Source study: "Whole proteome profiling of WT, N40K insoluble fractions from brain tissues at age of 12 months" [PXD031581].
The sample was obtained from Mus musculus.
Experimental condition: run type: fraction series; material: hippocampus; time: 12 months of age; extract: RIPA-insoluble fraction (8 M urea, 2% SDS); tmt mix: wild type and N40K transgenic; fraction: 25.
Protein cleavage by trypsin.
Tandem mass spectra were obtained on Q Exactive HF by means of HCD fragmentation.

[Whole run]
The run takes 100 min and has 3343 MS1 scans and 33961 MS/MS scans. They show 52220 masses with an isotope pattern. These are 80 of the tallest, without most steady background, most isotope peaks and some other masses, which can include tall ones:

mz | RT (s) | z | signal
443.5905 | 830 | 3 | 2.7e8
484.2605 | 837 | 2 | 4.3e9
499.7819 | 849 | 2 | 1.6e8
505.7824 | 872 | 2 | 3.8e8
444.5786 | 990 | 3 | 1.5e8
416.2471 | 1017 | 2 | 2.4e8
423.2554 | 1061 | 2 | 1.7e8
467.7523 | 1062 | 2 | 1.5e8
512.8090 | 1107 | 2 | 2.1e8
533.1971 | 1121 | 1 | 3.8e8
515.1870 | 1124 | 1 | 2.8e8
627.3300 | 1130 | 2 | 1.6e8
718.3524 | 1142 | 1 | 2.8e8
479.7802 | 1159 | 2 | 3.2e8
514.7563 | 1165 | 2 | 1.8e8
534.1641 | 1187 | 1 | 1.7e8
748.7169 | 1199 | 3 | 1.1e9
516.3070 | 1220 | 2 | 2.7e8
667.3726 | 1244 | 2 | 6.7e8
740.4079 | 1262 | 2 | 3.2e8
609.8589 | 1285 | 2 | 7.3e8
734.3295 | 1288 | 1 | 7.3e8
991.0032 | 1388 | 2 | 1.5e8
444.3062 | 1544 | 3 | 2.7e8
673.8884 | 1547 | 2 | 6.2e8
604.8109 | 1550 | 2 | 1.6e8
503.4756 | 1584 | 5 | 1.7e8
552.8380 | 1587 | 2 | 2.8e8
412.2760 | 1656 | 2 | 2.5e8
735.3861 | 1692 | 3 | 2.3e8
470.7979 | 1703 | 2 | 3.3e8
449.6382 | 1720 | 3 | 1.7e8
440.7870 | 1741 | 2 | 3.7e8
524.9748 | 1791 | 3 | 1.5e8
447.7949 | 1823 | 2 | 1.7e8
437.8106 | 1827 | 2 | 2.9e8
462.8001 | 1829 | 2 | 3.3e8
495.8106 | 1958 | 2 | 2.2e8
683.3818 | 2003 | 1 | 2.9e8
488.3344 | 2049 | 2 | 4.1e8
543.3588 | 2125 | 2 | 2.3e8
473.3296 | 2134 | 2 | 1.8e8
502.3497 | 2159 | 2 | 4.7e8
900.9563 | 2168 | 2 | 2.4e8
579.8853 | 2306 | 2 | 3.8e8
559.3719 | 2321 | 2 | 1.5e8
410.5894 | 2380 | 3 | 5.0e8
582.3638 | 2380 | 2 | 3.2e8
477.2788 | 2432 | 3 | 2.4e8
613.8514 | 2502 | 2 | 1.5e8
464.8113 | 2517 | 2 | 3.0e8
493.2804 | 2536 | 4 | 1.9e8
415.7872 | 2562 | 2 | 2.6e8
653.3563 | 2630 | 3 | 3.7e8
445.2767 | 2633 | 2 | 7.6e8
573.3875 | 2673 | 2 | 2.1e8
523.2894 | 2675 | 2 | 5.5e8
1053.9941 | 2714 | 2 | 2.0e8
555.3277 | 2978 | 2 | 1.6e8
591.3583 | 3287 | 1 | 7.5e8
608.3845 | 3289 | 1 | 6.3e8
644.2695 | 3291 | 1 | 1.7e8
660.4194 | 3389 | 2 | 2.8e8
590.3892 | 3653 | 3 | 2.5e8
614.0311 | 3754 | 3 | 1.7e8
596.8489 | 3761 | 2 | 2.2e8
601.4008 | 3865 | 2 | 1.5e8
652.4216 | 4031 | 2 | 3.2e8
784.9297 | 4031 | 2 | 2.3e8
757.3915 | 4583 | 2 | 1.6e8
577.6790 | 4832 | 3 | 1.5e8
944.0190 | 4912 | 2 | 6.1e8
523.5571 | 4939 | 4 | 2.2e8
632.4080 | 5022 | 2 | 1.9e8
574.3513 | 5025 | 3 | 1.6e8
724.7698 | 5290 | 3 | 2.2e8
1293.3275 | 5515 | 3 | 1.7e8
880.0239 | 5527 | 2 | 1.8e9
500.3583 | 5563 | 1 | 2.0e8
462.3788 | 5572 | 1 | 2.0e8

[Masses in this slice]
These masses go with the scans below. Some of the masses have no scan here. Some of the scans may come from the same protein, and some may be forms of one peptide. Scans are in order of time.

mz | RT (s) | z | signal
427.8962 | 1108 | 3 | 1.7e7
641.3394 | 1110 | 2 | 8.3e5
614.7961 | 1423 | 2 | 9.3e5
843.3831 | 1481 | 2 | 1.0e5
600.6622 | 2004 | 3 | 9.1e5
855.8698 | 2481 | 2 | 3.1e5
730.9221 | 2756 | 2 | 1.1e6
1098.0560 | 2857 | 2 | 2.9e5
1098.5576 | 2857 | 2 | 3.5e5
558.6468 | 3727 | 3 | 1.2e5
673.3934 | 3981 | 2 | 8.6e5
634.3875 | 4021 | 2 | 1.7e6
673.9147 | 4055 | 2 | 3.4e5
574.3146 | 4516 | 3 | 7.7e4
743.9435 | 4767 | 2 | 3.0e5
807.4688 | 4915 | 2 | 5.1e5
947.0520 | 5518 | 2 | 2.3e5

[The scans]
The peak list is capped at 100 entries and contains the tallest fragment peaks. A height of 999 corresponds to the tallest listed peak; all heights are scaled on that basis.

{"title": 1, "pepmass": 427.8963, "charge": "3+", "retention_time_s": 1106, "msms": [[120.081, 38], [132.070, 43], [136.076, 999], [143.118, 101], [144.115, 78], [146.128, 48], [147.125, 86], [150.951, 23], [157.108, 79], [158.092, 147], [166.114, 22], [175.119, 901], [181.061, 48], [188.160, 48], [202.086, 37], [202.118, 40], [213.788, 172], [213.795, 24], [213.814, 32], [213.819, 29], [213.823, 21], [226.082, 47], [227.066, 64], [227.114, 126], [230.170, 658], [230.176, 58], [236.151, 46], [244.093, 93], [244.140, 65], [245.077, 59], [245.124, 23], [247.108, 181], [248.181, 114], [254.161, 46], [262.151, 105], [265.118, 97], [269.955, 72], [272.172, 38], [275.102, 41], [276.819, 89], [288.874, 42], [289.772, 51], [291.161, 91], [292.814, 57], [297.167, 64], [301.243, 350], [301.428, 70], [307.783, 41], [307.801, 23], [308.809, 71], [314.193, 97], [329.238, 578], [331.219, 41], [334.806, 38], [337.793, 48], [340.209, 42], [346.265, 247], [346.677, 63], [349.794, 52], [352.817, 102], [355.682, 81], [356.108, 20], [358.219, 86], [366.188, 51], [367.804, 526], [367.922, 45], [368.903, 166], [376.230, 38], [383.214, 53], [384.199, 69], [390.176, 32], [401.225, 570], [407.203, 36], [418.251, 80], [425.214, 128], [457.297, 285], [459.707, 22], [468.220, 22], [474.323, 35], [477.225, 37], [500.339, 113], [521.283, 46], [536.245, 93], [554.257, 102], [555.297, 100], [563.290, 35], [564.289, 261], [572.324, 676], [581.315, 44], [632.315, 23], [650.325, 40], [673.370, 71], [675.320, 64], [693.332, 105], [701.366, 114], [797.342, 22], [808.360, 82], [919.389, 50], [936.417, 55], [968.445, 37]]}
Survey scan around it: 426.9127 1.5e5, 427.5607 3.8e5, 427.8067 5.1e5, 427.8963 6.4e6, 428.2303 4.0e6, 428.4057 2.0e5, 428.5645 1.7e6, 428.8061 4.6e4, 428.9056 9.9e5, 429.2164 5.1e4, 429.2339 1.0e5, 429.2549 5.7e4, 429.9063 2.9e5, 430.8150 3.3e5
Top hit: (tmt)-VQDEYSRR
Confidence: 99%
Competing matches: none
Interpreted peaks: 136.076 [imm. Y] | 157.108 [y1-H2O] | 158.092 [y1-NH3] | 166.114 [y2^2+] | 175.119 [y1] | 227.066 [int(DE-H2O)] | 230.170 [cleaved tag] | 244.093 [int(QD)] | 244.140 [int(SR)] | 245.077 [int(DE)] | 291.161 [y4^2+] | 301.243 [a1] | 314.193 [y2-NH3] | 329.238 [b1] | 331.219 [y2] | 346.677 [y5-H2O^2+] | 355.682 [y5^2+] | 401.225 [y3-NH3] | 407.203 [int(YSR)] | 418.251 [y3] | 457.297 [b2] | 468.220 [y7-H2O^2+] | 477.225 [y7^2+] | 536.245 [int(EYSR)] | 555.297 [b3-NH3] | 564.289 [y4-NH3] | 572.324 [b3] | 581.315 [y4] | 673.370 [a4] | 693.332 [y5-NH3] | 701.366 [b4] | 808.360 [y6-NH3] | 936.417 [y7-NH3]

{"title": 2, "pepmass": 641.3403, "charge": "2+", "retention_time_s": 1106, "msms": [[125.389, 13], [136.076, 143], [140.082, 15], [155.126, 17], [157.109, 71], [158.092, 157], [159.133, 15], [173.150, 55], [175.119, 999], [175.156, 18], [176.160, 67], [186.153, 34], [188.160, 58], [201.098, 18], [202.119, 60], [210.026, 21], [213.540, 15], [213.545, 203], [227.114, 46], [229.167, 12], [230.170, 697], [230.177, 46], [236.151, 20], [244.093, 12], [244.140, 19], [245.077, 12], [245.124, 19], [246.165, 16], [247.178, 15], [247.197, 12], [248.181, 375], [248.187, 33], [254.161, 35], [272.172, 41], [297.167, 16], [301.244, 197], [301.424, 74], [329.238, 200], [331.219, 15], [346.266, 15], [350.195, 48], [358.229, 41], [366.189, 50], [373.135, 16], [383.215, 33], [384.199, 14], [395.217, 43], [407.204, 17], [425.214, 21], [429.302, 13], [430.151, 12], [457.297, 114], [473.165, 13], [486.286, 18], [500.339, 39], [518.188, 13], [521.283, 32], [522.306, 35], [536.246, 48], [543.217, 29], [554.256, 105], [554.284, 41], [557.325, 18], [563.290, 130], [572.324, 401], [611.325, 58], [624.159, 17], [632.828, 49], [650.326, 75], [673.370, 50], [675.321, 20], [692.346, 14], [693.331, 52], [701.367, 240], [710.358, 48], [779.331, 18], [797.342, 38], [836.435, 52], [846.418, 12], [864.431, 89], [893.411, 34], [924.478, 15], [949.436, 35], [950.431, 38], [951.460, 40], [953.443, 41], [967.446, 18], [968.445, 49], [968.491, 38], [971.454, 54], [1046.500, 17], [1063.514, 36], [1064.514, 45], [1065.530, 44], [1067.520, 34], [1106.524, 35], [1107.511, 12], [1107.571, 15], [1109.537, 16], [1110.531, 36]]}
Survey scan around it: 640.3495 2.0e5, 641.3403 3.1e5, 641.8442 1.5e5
Same neutral mass as scan 1, in a different charge state and at about the same time. The peaks in common include scan 1's b1, b2, b3, b4, y1 and y2.
Top hit: (tmt)-VQDEYSRR
Confidence: 99%
Competing matches: none
Interpreted peaks: 136.076 [imm. Y] | 157.109 [y1-H2O] | 158.092 [y1-NH3] | 175.119 [y1] | 230.170 [cleaved tag] | 244.093 [int(QD)] | 244.140 [int(SR)] | 245.077 [int(DE)] | 301.244 [a1] | 329.238 [b1] | 331.219 [y2] | 373.135 [int(QDE)] | 407.204 [int(YSR)] | 429.302 [a2] | 457.297 [b2] | 536.246 [int(EYSR)] | 554.284 [b7^2+] | 572.324 [b3] | 632.828 [prec-NH3^2+] | 673.370 [a4] | 692.346 [y5-H2O] | 693.331 [y5-NH3] | 701.367 [b4] | 710.358 [y5] | 836.435 [a5] | 846.418 [b5-H2O] | 864.431 [b5] | 951.460 [b6] | 953.443 [y7] | 1107.571 [b7]

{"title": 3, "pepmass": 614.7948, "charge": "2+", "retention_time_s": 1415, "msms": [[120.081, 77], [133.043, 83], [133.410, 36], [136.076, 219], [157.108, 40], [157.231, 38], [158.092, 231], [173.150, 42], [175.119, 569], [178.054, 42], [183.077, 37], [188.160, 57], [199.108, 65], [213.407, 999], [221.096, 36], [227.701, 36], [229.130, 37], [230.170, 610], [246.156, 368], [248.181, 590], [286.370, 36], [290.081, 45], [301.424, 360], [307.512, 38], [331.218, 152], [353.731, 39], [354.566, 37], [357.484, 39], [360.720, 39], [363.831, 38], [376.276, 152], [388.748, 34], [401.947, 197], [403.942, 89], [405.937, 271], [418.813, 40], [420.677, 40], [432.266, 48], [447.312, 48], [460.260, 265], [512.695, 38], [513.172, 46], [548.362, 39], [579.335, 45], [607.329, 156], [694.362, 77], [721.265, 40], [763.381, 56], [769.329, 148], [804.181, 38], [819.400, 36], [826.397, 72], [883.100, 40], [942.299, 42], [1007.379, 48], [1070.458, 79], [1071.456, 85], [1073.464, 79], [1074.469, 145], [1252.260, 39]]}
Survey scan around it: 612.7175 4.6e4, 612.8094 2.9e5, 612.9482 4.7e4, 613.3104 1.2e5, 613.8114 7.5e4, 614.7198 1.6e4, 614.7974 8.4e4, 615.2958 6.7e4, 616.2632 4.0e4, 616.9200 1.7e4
Top hit: (tmt)-TEFSC(cam)EAR
Confidence: 99%
Competing matches: none
Interpreted peaks: 120.081 [imm. F] | 133.043 [imm. C(cam)] | 157.108 [y1-H2O] | 158.092 [y1-NH3] | 175.119 [y1] | 229.130 [y2-NH3] | 230.170 [cleaved tag] | 246.156 [y2] | 331.218 [b1] | 432.266 [a2] | 460.260 [b2] | 579.335 [a3] | 607.329 [b3] | 694.362 [b4] | 769.329 [y6]

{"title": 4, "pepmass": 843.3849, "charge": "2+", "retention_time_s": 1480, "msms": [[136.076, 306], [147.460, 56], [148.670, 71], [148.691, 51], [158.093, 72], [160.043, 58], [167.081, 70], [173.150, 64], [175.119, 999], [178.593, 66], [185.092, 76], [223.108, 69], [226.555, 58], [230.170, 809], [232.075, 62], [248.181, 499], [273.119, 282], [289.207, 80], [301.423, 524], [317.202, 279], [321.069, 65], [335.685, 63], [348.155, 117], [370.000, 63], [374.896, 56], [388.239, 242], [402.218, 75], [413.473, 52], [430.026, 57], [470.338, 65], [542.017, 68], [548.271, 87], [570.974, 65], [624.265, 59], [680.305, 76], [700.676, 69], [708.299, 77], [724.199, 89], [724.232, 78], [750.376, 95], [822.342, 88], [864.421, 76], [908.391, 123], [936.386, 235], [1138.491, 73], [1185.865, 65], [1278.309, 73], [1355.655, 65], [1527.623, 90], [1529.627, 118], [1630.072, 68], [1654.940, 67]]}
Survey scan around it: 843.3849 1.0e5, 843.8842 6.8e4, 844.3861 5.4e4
Top hit: (tmt)-SAC(cam)C(cam)NNPSYIDR
Confidence: 99%
Competing matches: none
Interpreted peaks: 136.076 [imm. Y] | 158.093 [y1-NH3] | 167.081 [int(PS-H2O)] | 175.119 [y1] | 185.092 [int(PS)] | 230.170 [cleaved tag] | 232.075 [int(AC(cam))] | 273.119 [y2-NH3] | 289.207 [a1] | 317.202 [b1] | 321.069 [int(C(cam)C(cam))] | 348.155 [int(PSY)] | 388.239 [b2] | 548.271 [b3] | 680.305 [a4] | 708.299 [b4] | 750.376 [y6] | 822.342 [b5] | 864.421 [y7] | 908.391 [a6] | 936.386 [b6] | 1138.491 [y9]

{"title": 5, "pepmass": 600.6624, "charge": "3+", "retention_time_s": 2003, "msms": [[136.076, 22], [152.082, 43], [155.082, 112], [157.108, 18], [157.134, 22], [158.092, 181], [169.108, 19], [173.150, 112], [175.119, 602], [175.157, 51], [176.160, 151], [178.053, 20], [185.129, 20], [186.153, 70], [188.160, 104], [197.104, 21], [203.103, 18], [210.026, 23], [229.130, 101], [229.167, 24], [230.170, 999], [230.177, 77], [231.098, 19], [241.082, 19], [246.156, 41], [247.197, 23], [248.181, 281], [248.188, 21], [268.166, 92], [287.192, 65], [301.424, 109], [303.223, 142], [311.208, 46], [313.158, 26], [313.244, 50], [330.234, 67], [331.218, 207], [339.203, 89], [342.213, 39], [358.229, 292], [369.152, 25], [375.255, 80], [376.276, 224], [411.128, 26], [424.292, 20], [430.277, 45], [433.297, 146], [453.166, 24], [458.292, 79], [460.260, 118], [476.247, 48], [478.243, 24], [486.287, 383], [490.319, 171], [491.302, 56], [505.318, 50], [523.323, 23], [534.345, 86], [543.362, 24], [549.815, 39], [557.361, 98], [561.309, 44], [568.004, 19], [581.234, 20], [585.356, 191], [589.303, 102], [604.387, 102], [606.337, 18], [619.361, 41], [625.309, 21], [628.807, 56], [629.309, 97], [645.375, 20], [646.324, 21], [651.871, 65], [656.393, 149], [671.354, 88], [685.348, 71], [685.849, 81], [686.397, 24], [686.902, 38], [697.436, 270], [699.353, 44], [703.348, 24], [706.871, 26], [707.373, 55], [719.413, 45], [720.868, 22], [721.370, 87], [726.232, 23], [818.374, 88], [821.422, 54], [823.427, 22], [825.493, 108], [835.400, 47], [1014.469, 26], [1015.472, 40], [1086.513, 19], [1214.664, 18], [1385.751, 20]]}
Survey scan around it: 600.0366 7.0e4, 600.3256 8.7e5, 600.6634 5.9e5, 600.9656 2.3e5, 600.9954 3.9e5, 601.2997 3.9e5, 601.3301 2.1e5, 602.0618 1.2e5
Top hit: (tmt)-TEEGGDRGAPGLALAR as its M+1 isotope
Confidence: 99%
Competing matches: none
Interpreted peaks: 157.108 [y1-H2O] | 158.092 [y1-NH3] | 175.119 [y1] | 229.130 [y2-NH3] | 230.170 [cleaved tag] | 246.156 [y2] | 268.166 [int(PGL)] | 303.223 [a1] | 331.218 [b1] | 339.203 [int(APGL)] | 342.213 [y3-NH3] | 430.277 [y4] | 460.260 [b2] | 491.302 [y10^2+] | 523.323 [int(PGLALA)] | 543.362 [y5] | 561.309 [a3] | 589.303 [b3] | 628.807 [b11^2+] | 629.309 [b11^2+ 13C] | 646.324 [b4] | 685.348 [b12^2+] | 685.849 [b12^2+ 13C] | 697.436 [y7] | 703.348 [b5] | 720.868 [b13^2+] | 721.370 [b13^2+ 13C] | 818.374 [b6] | 825.493 [y9] | 1014.469 [b8-NH3] | 1015.472 [b8-NH3 13C]

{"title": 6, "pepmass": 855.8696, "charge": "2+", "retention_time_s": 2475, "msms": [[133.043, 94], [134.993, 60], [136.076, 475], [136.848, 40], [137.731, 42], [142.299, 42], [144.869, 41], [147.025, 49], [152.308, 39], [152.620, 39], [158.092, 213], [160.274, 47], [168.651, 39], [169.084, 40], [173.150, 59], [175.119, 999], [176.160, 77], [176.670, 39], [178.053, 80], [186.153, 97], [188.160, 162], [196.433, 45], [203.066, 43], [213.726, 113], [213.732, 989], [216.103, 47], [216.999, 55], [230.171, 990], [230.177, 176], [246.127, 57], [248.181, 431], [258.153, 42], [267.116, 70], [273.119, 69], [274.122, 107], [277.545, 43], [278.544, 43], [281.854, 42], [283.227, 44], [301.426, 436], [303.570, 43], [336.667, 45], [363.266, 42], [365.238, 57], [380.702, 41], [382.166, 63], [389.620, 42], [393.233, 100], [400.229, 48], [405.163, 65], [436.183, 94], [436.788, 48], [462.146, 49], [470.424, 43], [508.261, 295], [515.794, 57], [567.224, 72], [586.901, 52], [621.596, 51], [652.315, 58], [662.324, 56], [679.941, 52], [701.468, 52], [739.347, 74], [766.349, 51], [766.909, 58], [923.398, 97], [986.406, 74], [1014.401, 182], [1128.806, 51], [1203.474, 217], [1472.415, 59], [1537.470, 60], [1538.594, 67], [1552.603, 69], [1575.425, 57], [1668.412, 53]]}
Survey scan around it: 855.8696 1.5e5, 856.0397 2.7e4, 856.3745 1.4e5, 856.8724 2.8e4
Top hit: (tmt)-YDGSSDC(cam)LMYDR
Confidence: 99%
Competing matches: none
Interpreted peaks: 133.043 [imm. C(cam)] | 136.076 [imm. Y] | 158.092 [y1-NH3] | 175.119 [y1] | 230.171 [cleaved tag] | 273.119 [y2-NH3] | 365.238 [a1] | 393.233 [b1] | 405.163 [int(C(cam)LM)] | 436.183 [y3-NH3] | 508.261 [b2] | 567.224 [y4-NH3] | 652.315 [b4] | 739.347 [b5] | 986.406 [a7] | 1014.401 [b7] | 1203.474 [y10]

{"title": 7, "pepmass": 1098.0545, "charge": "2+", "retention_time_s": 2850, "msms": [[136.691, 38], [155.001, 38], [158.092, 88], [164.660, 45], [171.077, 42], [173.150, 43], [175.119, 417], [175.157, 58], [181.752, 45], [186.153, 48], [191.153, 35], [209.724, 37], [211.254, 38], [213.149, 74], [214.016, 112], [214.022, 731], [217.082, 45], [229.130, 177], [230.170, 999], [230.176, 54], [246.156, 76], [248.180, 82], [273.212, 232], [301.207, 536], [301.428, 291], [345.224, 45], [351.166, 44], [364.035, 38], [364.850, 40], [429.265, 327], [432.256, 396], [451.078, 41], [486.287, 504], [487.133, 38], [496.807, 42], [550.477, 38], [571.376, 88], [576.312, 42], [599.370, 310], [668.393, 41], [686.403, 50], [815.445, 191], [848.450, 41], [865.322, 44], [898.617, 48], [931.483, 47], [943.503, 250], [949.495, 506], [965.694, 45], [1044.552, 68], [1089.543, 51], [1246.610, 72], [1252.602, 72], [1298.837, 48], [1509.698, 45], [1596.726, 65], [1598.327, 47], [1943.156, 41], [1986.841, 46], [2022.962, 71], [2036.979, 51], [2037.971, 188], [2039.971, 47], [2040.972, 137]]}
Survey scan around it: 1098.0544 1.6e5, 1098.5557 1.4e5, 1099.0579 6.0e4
Top hit: (tmt)-AQGLSEQTSDTSSLESVAR
Confidence: 99%
Competing matches: none
Interpreted peaks: 158.092 [y1-NH3] | 175.119 [y1] | 217.082 [int(SE)] | 229.130 [y2-NH3] | 230.170 [cleaved tag] | 246.156 [y2] | 273.212 [a1] | 301.207 [b1] | 345.224 [y3] | 429.265 [b2] | 432.256 [y4] | 486.287 [b3] | 571.376 [a4] | 599.370 [b4] | 668.393 [b5-H2O] | 686.403 [b5] | 815.445 [b6] | 848.450 [y8] | 931.483 [y9-H2O] | 943.503 [b7] | 949.495 [y9] | 1044.552 [b8] | 1089.543 [prec-NH3^2+] | 1246.610 [b10] | 1252.602 [y12] | 1509.698 [y14] | 1596.726 [y15]

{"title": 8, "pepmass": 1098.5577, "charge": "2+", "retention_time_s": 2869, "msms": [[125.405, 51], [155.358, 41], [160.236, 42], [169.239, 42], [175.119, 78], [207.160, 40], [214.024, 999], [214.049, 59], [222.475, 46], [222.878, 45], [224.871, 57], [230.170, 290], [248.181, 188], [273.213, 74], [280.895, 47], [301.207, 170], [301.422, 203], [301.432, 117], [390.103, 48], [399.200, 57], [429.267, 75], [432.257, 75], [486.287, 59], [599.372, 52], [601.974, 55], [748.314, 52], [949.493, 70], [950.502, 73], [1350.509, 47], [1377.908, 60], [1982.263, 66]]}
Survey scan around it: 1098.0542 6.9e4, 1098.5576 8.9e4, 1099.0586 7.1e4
Top hit: (tmt)-AQGLSEQTSDTSSLESVAR as its M+1 isotope
Confidence: 90%
Competing matches: none
Interpreted peaks: 175.119 [y1] | 230.170 [cleaved tag] | 273.213 [a1] | 301.207 [b1] | 429.267 [b2] | 432.257 [y4] | 486.287 [b3] | 599.372 [b4] | 949.493 [y9] | 950.502 [y9 13C]

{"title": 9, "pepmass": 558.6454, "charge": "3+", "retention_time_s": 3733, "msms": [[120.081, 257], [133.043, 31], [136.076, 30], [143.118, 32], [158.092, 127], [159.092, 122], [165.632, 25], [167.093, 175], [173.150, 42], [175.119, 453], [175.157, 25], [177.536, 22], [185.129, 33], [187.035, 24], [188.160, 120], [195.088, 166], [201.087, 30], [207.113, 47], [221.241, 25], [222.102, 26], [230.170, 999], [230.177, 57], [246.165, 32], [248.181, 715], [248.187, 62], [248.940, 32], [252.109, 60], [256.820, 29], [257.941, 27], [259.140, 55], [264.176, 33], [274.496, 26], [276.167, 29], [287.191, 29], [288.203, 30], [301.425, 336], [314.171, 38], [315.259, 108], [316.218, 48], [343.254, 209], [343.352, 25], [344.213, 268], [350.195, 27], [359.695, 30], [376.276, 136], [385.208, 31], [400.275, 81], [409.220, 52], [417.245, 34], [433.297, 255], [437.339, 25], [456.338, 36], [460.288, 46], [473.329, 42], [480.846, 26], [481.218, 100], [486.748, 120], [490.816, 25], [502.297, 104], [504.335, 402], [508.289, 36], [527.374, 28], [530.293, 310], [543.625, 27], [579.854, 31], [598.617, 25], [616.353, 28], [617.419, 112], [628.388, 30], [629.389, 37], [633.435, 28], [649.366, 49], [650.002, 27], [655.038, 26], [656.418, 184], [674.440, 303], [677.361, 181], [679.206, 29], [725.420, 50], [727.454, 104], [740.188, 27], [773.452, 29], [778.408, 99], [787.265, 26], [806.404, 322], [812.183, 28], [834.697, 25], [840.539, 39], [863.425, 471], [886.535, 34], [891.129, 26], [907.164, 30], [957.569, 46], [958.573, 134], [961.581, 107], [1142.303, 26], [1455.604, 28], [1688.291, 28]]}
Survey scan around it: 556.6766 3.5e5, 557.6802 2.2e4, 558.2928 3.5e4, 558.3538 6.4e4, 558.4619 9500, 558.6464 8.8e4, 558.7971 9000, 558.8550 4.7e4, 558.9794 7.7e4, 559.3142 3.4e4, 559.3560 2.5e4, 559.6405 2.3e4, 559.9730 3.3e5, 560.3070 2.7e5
Top hit: (tmt)-NWFEGHGLAGK(tmt)
Confidence: 99%
Competing matches: none
Interpreted peaks: 120.081 [imm. F] | 159.092 [imm. W] | 230.170 [cleaved tag] | 252.109 [int(GHG)] | 316.218 [a1] | 344.213 [b1] | 376.276 [y1] | 433.297 [y2] | 502.297 [a2] | 504.335 [y3] | 530.293 [b2] | 617.419 [y4] | 649.366 [a3] | 674.440 [y5] | 677.361 [b3] | 778.408 [a4] | 806.404 [b4] | 863.425 [b5]
Probably co-isolated: (tmt)-IIAEALTR, charge 2, m/z 558.35; its peaks: 175.119 [y1] | 276.167 [y2] | 456.338 [b2] | 460.288 [y4] | 527.374 [b3] | 656.418 [b4] | 727.454 [b5] | 773.452 [y7] | 840.539 [b6]

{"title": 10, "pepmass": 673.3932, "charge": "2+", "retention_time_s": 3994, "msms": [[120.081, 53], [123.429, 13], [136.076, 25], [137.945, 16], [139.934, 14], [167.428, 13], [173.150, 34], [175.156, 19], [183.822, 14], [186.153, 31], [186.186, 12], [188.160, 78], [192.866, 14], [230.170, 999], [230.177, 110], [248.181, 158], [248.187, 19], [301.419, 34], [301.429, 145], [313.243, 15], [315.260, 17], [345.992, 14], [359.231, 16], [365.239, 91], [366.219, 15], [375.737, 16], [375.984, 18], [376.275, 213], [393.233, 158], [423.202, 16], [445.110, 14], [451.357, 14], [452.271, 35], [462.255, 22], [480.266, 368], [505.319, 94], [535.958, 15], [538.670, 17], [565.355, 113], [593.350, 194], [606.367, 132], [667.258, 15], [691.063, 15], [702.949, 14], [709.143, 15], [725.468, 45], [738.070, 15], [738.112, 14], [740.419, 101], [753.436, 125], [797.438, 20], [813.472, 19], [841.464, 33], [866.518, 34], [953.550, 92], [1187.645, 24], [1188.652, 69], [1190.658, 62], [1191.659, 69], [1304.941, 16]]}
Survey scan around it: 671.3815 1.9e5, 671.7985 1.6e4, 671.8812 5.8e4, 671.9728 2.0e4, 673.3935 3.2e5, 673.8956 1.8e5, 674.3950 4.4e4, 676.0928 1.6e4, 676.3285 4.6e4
Top hit: (tmt)-YSIFTEK(tmt)
Confidence: 99%
Competing matches: none
Interpreted peaks: 120.081 [imm. F] | 136.076 [imm. Y] | 230.170 [cleaved tag] | 365.239 [a1] | 376.275 [y1] | 393.233 [b1] | 452.271 [a2] | 462.255 [b2-H2O] | 480.266 [b2] | 505.319 [y2] | 565.355 [a3] | 593.350 [b3] | 606.367 [y3] | 740.419 [b4] | 753.436 [y4] | 813.472 [a5] | 841.464 [b5] | 866.518 [y5] | 953.550 [y6]

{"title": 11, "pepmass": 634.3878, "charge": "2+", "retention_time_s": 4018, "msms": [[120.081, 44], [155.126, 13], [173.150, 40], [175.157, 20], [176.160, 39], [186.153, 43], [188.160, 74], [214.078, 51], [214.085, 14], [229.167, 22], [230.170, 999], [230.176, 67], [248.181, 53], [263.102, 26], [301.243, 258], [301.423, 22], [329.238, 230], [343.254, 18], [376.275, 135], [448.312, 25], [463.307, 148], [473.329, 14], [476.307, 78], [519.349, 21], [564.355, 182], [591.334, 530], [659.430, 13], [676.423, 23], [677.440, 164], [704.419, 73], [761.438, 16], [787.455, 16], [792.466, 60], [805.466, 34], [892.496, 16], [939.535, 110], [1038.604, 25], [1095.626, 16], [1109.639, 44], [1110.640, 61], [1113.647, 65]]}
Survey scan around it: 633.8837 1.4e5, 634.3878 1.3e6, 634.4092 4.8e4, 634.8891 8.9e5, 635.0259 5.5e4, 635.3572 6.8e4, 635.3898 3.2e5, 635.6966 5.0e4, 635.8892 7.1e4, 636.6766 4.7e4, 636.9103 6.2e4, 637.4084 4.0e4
Top hit: (tmt)-VFDITSK(tmt)
Confidence: 99%
Competing matches: none
Interpreted peaks: 120.081 [imm. F] | 230.170 [cleaved tag] | 263.102 [int(FD)] | 301.243 [a1] | 329.238 [b1] | 376.275 [y1] | 448.312 [a2] | 463.307 [y2] | 476.307 [b2] | 564.355 [y3] | 591.334 [b3] | 659.430 [y4-H2O] | 676.423 [a4] | 677.440 [y4] | 704.419 [b4] | 787.455 [b5-H2O] | 792.466 [y5] | 805.466 [b5] | 892.496 [b6] | 939.535 [y6]

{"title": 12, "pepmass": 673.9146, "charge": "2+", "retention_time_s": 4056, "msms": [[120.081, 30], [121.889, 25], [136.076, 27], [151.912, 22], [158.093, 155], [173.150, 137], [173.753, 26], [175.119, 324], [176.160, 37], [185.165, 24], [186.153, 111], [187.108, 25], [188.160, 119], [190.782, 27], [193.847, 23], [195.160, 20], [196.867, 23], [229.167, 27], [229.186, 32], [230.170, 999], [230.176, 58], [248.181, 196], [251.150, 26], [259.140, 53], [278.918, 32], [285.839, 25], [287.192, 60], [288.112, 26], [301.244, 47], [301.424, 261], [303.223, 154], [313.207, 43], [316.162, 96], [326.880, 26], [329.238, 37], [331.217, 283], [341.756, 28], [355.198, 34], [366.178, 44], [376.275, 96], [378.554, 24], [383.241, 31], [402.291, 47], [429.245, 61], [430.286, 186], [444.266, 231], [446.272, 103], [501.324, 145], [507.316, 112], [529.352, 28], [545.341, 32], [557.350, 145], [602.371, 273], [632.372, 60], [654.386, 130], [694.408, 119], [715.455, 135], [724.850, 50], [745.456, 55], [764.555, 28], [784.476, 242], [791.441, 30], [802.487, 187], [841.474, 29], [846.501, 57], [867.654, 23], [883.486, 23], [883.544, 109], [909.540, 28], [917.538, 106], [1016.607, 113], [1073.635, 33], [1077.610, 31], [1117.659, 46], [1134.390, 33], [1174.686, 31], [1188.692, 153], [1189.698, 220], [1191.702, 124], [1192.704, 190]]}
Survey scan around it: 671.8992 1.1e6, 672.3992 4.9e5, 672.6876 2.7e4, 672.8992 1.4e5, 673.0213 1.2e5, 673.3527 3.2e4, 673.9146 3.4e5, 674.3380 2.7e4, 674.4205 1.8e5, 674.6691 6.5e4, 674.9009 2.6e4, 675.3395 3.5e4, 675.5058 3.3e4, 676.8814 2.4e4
Top hit: (tmt)-TVATLSVLGTR
Confidence: 99%
Competing matches: none
Interpreted peaks: 158.093 [y1-NH3] | 175.119 [y1] | 230.170 [cleaved tag] | 259.140 [y2-NH3] | 303.223 [a1] | 316.162 [y3-NH3] | 331.217 [b1] | 402.291 [a2] | 429.245 [y4-NH3] | 430.286 [b2] | 446.272 [y4] | 501.324 [b3] | 545.341 [y5] | 602.371 [b4] | 632.372 [y6] | 715.455 [b5] | 745.456 [y7] | 784.476 [b6-H2O] | 802.487 [b6] | 846.501 [y8] | 883.544 [b7-H2O] | 917.538 [y9] | 1016.607 [y10]

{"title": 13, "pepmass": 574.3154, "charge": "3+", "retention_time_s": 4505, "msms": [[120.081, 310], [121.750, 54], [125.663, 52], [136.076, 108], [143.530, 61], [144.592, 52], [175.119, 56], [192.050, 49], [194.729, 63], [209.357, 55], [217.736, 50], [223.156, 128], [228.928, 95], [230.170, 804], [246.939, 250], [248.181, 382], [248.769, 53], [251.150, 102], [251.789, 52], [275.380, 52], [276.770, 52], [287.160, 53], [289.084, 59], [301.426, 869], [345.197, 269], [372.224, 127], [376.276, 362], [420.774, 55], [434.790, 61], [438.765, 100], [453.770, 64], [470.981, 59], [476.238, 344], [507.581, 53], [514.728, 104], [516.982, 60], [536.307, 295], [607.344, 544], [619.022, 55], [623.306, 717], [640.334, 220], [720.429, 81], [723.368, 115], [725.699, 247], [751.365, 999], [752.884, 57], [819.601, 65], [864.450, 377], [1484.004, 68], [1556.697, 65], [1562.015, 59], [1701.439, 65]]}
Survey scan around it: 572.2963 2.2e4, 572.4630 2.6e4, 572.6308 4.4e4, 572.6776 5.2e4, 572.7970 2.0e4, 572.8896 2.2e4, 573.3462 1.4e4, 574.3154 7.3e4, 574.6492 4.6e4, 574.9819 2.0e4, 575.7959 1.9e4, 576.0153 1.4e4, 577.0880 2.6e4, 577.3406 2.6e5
Top hit: (tmt)-DMFQLHIAC(cam)K(tmt)
Confidence: 99%
Competing matches: none
Interpreted peaks: 120.081 [imm. F] | 223.156 [int(LH-CO)] | 230.170 [cleaved tag] | 251.150 [int(LH)] | 345.197 [b1] | 376.276 [y1] | 476.238 [b2] | 536.307 [y2] | 607.344 [y3] | 623.306 [b3] | 720.429 [y4] | 723.368 [a4] | 751.365 [b4] | 864.450 [b5]

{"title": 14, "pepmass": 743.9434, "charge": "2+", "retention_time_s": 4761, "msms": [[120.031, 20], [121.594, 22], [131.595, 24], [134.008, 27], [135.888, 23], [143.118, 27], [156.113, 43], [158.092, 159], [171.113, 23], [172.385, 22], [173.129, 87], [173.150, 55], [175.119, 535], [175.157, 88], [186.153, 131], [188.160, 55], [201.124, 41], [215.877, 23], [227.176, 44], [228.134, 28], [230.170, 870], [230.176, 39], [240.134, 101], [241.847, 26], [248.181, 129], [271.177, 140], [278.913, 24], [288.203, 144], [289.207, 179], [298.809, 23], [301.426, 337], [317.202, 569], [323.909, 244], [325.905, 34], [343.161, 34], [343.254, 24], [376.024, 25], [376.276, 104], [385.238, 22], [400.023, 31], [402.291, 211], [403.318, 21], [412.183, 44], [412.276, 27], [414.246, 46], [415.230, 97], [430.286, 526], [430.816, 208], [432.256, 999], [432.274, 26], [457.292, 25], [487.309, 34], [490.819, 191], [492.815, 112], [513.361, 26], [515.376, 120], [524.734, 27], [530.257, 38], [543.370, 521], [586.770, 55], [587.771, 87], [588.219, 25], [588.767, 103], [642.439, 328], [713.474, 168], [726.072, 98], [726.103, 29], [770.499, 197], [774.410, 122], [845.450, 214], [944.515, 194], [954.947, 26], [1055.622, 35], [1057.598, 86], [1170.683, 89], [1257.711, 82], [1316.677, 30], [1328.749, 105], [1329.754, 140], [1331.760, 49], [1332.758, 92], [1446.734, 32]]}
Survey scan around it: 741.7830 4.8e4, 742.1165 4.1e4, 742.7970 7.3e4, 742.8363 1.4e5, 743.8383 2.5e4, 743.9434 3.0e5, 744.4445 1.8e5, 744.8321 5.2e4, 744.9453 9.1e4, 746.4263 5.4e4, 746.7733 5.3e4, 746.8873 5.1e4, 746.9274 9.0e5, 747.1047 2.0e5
Top hit: (tmt)-SLIVAGLGDGSIR
Confidence: 99%
Competing matches: none
Interpreted peaks: 143.118 [int(VA-CO)] | 158.092 [y1-NH3] | 171.113 [int(VA)] | 173.129 [int(SI-CO)] | 175.119 [y1] | 201.124 [int(SI)] | 227.176 [int(LI)] | 228.134 [int(VAG)] | 230.170 [cleaved tag] | 271.177 [y2-NH3] | 288.203 [y2] | 289.207 [a1] | 317.202 [b1] | 343.161 [int(GLGD)] | 402.291 [a2] | 412.276 [b2-H2O] | 414.246 [y4-H2O] | 415.230 [y4-NH3] | 430.286 [b2] | 432.256 [y4] | 515.376 [a3] | 530.257 [y5-NH3] | 543.370 [b3] | 642.439 [b4] | 713.474 [b5] | 770.499 [b6] | 774.410 [y8] | 845.450 [y9] | 944.515 [y10] | 1055.622 [b9] | 1057.598 [y11] | 1170.683 [y12]

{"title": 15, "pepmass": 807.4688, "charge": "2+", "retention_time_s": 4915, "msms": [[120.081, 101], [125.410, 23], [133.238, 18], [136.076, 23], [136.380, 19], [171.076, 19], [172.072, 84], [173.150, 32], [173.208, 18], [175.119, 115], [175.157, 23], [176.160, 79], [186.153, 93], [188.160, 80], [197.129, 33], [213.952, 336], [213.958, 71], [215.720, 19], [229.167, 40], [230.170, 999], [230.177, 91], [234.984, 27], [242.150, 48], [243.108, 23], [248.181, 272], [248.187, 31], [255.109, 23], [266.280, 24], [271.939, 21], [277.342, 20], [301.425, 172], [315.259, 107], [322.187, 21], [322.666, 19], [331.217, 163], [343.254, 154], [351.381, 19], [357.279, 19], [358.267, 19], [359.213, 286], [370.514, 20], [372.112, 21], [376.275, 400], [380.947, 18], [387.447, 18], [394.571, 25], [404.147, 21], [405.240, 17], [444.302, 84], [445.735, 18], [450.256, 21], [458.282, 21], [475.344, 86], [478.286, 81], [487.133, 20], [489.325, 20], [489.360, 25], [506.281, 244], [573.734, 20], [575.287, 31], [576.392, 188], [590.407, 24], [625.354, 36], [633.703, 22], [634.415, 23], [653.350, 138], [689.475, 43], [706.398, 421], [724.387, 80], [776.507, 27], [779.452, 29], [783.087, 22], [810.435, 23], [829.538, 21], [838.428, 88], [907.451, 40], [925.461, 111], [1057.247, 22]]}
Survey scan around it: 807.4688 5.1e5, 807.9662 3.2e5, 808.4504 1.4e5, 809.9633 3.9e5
Top hit: (tmt)-EFFANSITVK(tmt)
Confidence: 99%
Competing matches: none
Interpreted peaks: 120.081 [imm. F] | 230.170 [cleaved tag] | 331.217 [a1] | 358.267 [y1-H2O] | 359.213 [b1] | 376.275 [y1] | 475.344 [y2] | 478.286 [a2] | 506.281 [b2] | 576.392 [y3] | 625.354 [a3] | 653.350 [b3] | 689.475 [y4] | 724.387 [b4] | 776.507 [y5] | 810.435 [a5] | 838.428 [b5] | 907.451 [b6-H2O] | 925.461 [b6]

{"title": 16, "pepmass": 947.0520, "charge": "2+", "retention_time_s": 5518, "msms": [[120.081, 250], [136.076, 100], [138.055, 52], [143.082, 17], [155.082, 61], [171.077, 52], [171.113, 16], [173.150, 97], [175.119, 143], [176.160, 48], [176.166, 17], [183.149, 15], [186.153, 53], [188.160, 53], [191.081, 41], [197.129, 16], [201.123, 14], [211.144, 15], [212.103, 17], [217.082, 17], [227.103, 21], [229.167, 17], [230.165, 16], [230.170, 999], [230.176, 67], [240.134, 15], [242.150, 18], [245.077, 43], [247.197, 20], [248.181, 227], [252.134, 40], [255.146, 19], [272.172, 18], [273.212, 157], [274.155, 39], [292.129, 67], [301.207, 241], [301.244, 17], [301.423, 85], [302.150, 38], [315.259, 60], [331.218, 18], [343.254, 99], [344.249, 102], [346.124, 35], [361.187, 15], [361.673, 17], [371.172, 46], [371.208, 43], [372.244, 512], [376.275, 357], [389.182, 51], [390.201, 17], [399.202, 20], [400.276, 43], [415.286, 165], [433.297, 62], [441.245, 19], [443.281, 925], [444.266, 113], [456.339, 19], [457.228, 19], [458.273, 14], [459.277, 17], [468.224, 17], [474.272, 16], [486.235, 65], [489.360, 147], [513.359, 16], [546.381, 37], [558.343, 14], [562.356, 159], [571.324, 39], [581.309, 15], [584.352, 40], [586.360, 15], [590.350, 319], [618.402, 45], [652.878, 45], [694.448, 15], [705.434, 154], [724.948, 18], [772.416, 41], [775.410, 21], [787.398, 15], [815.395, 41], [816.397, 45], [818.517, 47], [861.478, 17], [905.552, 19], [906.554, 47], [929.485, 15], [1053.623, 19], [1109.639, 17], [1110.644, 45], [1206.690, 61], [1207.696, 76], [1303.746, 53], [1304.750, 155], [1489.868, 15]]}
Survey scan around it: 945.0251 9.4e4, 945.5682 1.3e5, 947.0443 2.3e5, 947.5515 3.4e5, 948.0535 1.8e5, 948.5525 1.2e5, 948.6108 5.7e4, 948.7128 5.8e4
Top hit: (tmt)-AAAFPPGFSISEIK(tmt)
Confidence: 99%
Competing matches: none
Interpreted peaks: 120.081 [imm. F] | 143.082 [int(AA)] | 155.082 [int(PG)] | 201.123 [int(SI)] | 217.082 [int(SE)] | 230.170 [cleaved tag] | 252.134 [int(PPG)] | 273.212 [a1] | 292.129 [int(GFS)] | 301.207 [b1] | 302.150 [int(PGF)] | 344.249 [a2] | 372.244 [b2] | 376.275 [y1] | 389.182 [int(PGFS)] | 399.202 [int(FPPG)] | 415.286 [a3] | 443.281 [b3] | 486.235 [int(PPGFS)] | 489.360 [y2] | 562.356 [a4] | 590.350 [b4] | 618.402 [y3] | 705.434 [y4] | 818.517 [y5] | 905.552 [y6] | 1109.639 [y8] | 1206.690 [y9] | 1207.696 [y9 13C] | 1303.746 [y10]

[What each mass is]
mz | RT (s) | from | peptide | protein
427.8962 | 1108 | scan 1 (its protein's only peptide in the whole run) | (tmt)-VQDEYSRR | Sv2a (rests on one peptide)
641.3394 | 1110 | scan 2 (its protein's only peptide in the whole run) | (tmt)-VQDEYSRR | Sv2a (rests on one peptide)
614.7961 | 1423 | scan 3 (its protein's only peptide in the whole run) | (tmt)-TEFSC(cam)EAR | Tyro3 (rests on one peptide)
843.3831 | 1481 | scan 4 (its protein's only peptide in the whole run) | (tmt)-SAC(cam)C(cam)NNPSYIDR | Trrap (rests on one peptide)
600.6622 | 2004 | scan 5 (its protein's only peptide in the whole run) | (tmt)-TEEGGDRGAPGLALAR as its M+1 isotope | Mark4 (rests on one peptide)
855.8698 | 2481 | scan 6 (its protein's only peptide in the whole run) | (tmt)-YDGSSDC(cam)LMYDR | Cldn12 (rests on one peptide)
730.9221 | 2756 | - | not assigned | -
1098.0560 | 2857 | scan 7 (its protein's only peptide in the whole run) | (tmt)-AQGLSEQTSDTSSLESVAR | Nfx1 (rests on one peptide)
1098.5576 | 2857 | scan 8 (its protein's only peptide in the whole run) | (tmt)-AQGLSEQTSDTSSLESVAR as its M+1 isotope | Nfx1 (rests on one peptide)
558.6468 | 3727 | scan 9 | (tmt)-NWFEGHGLAGK(tmt) | Unc45a
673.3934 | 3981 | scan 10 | (tmt)-YSIFTEK(tmt) | Atg4b
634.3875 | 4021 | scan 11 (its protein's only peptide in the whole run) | (tmt)-VFDITSK(tmt) | Vps41 (rests on one peptide)
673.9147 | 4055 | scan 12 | (tmt)-TVATLSVLGTR | Unc45a
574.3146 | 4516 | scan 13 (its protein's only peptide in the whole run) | (tmt)-DMFQLHIAC(cam)K(tmt) | Mtmr4 (rests on one peptide)
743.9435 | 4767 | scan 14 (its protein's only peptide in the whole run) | (tmt)-SLIVAGLGDGSIR | Rptor (rests on one peptide)
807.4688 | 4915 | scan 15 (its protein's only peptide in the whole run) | (tmt)-EFFANSITVK(tmt) | Dnajc28 (rests on one peptide)
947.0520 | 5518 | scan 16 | (tmt)-AAAFPPGFSISEIK(tmt) | Rpf1

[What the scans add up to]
- Scans 9 and 12: 2 peptides of Protein unc-45 homolog A (Unc45a, Q99KD5). These scans cover residues 230-240 and 401-411 of its 944 residues.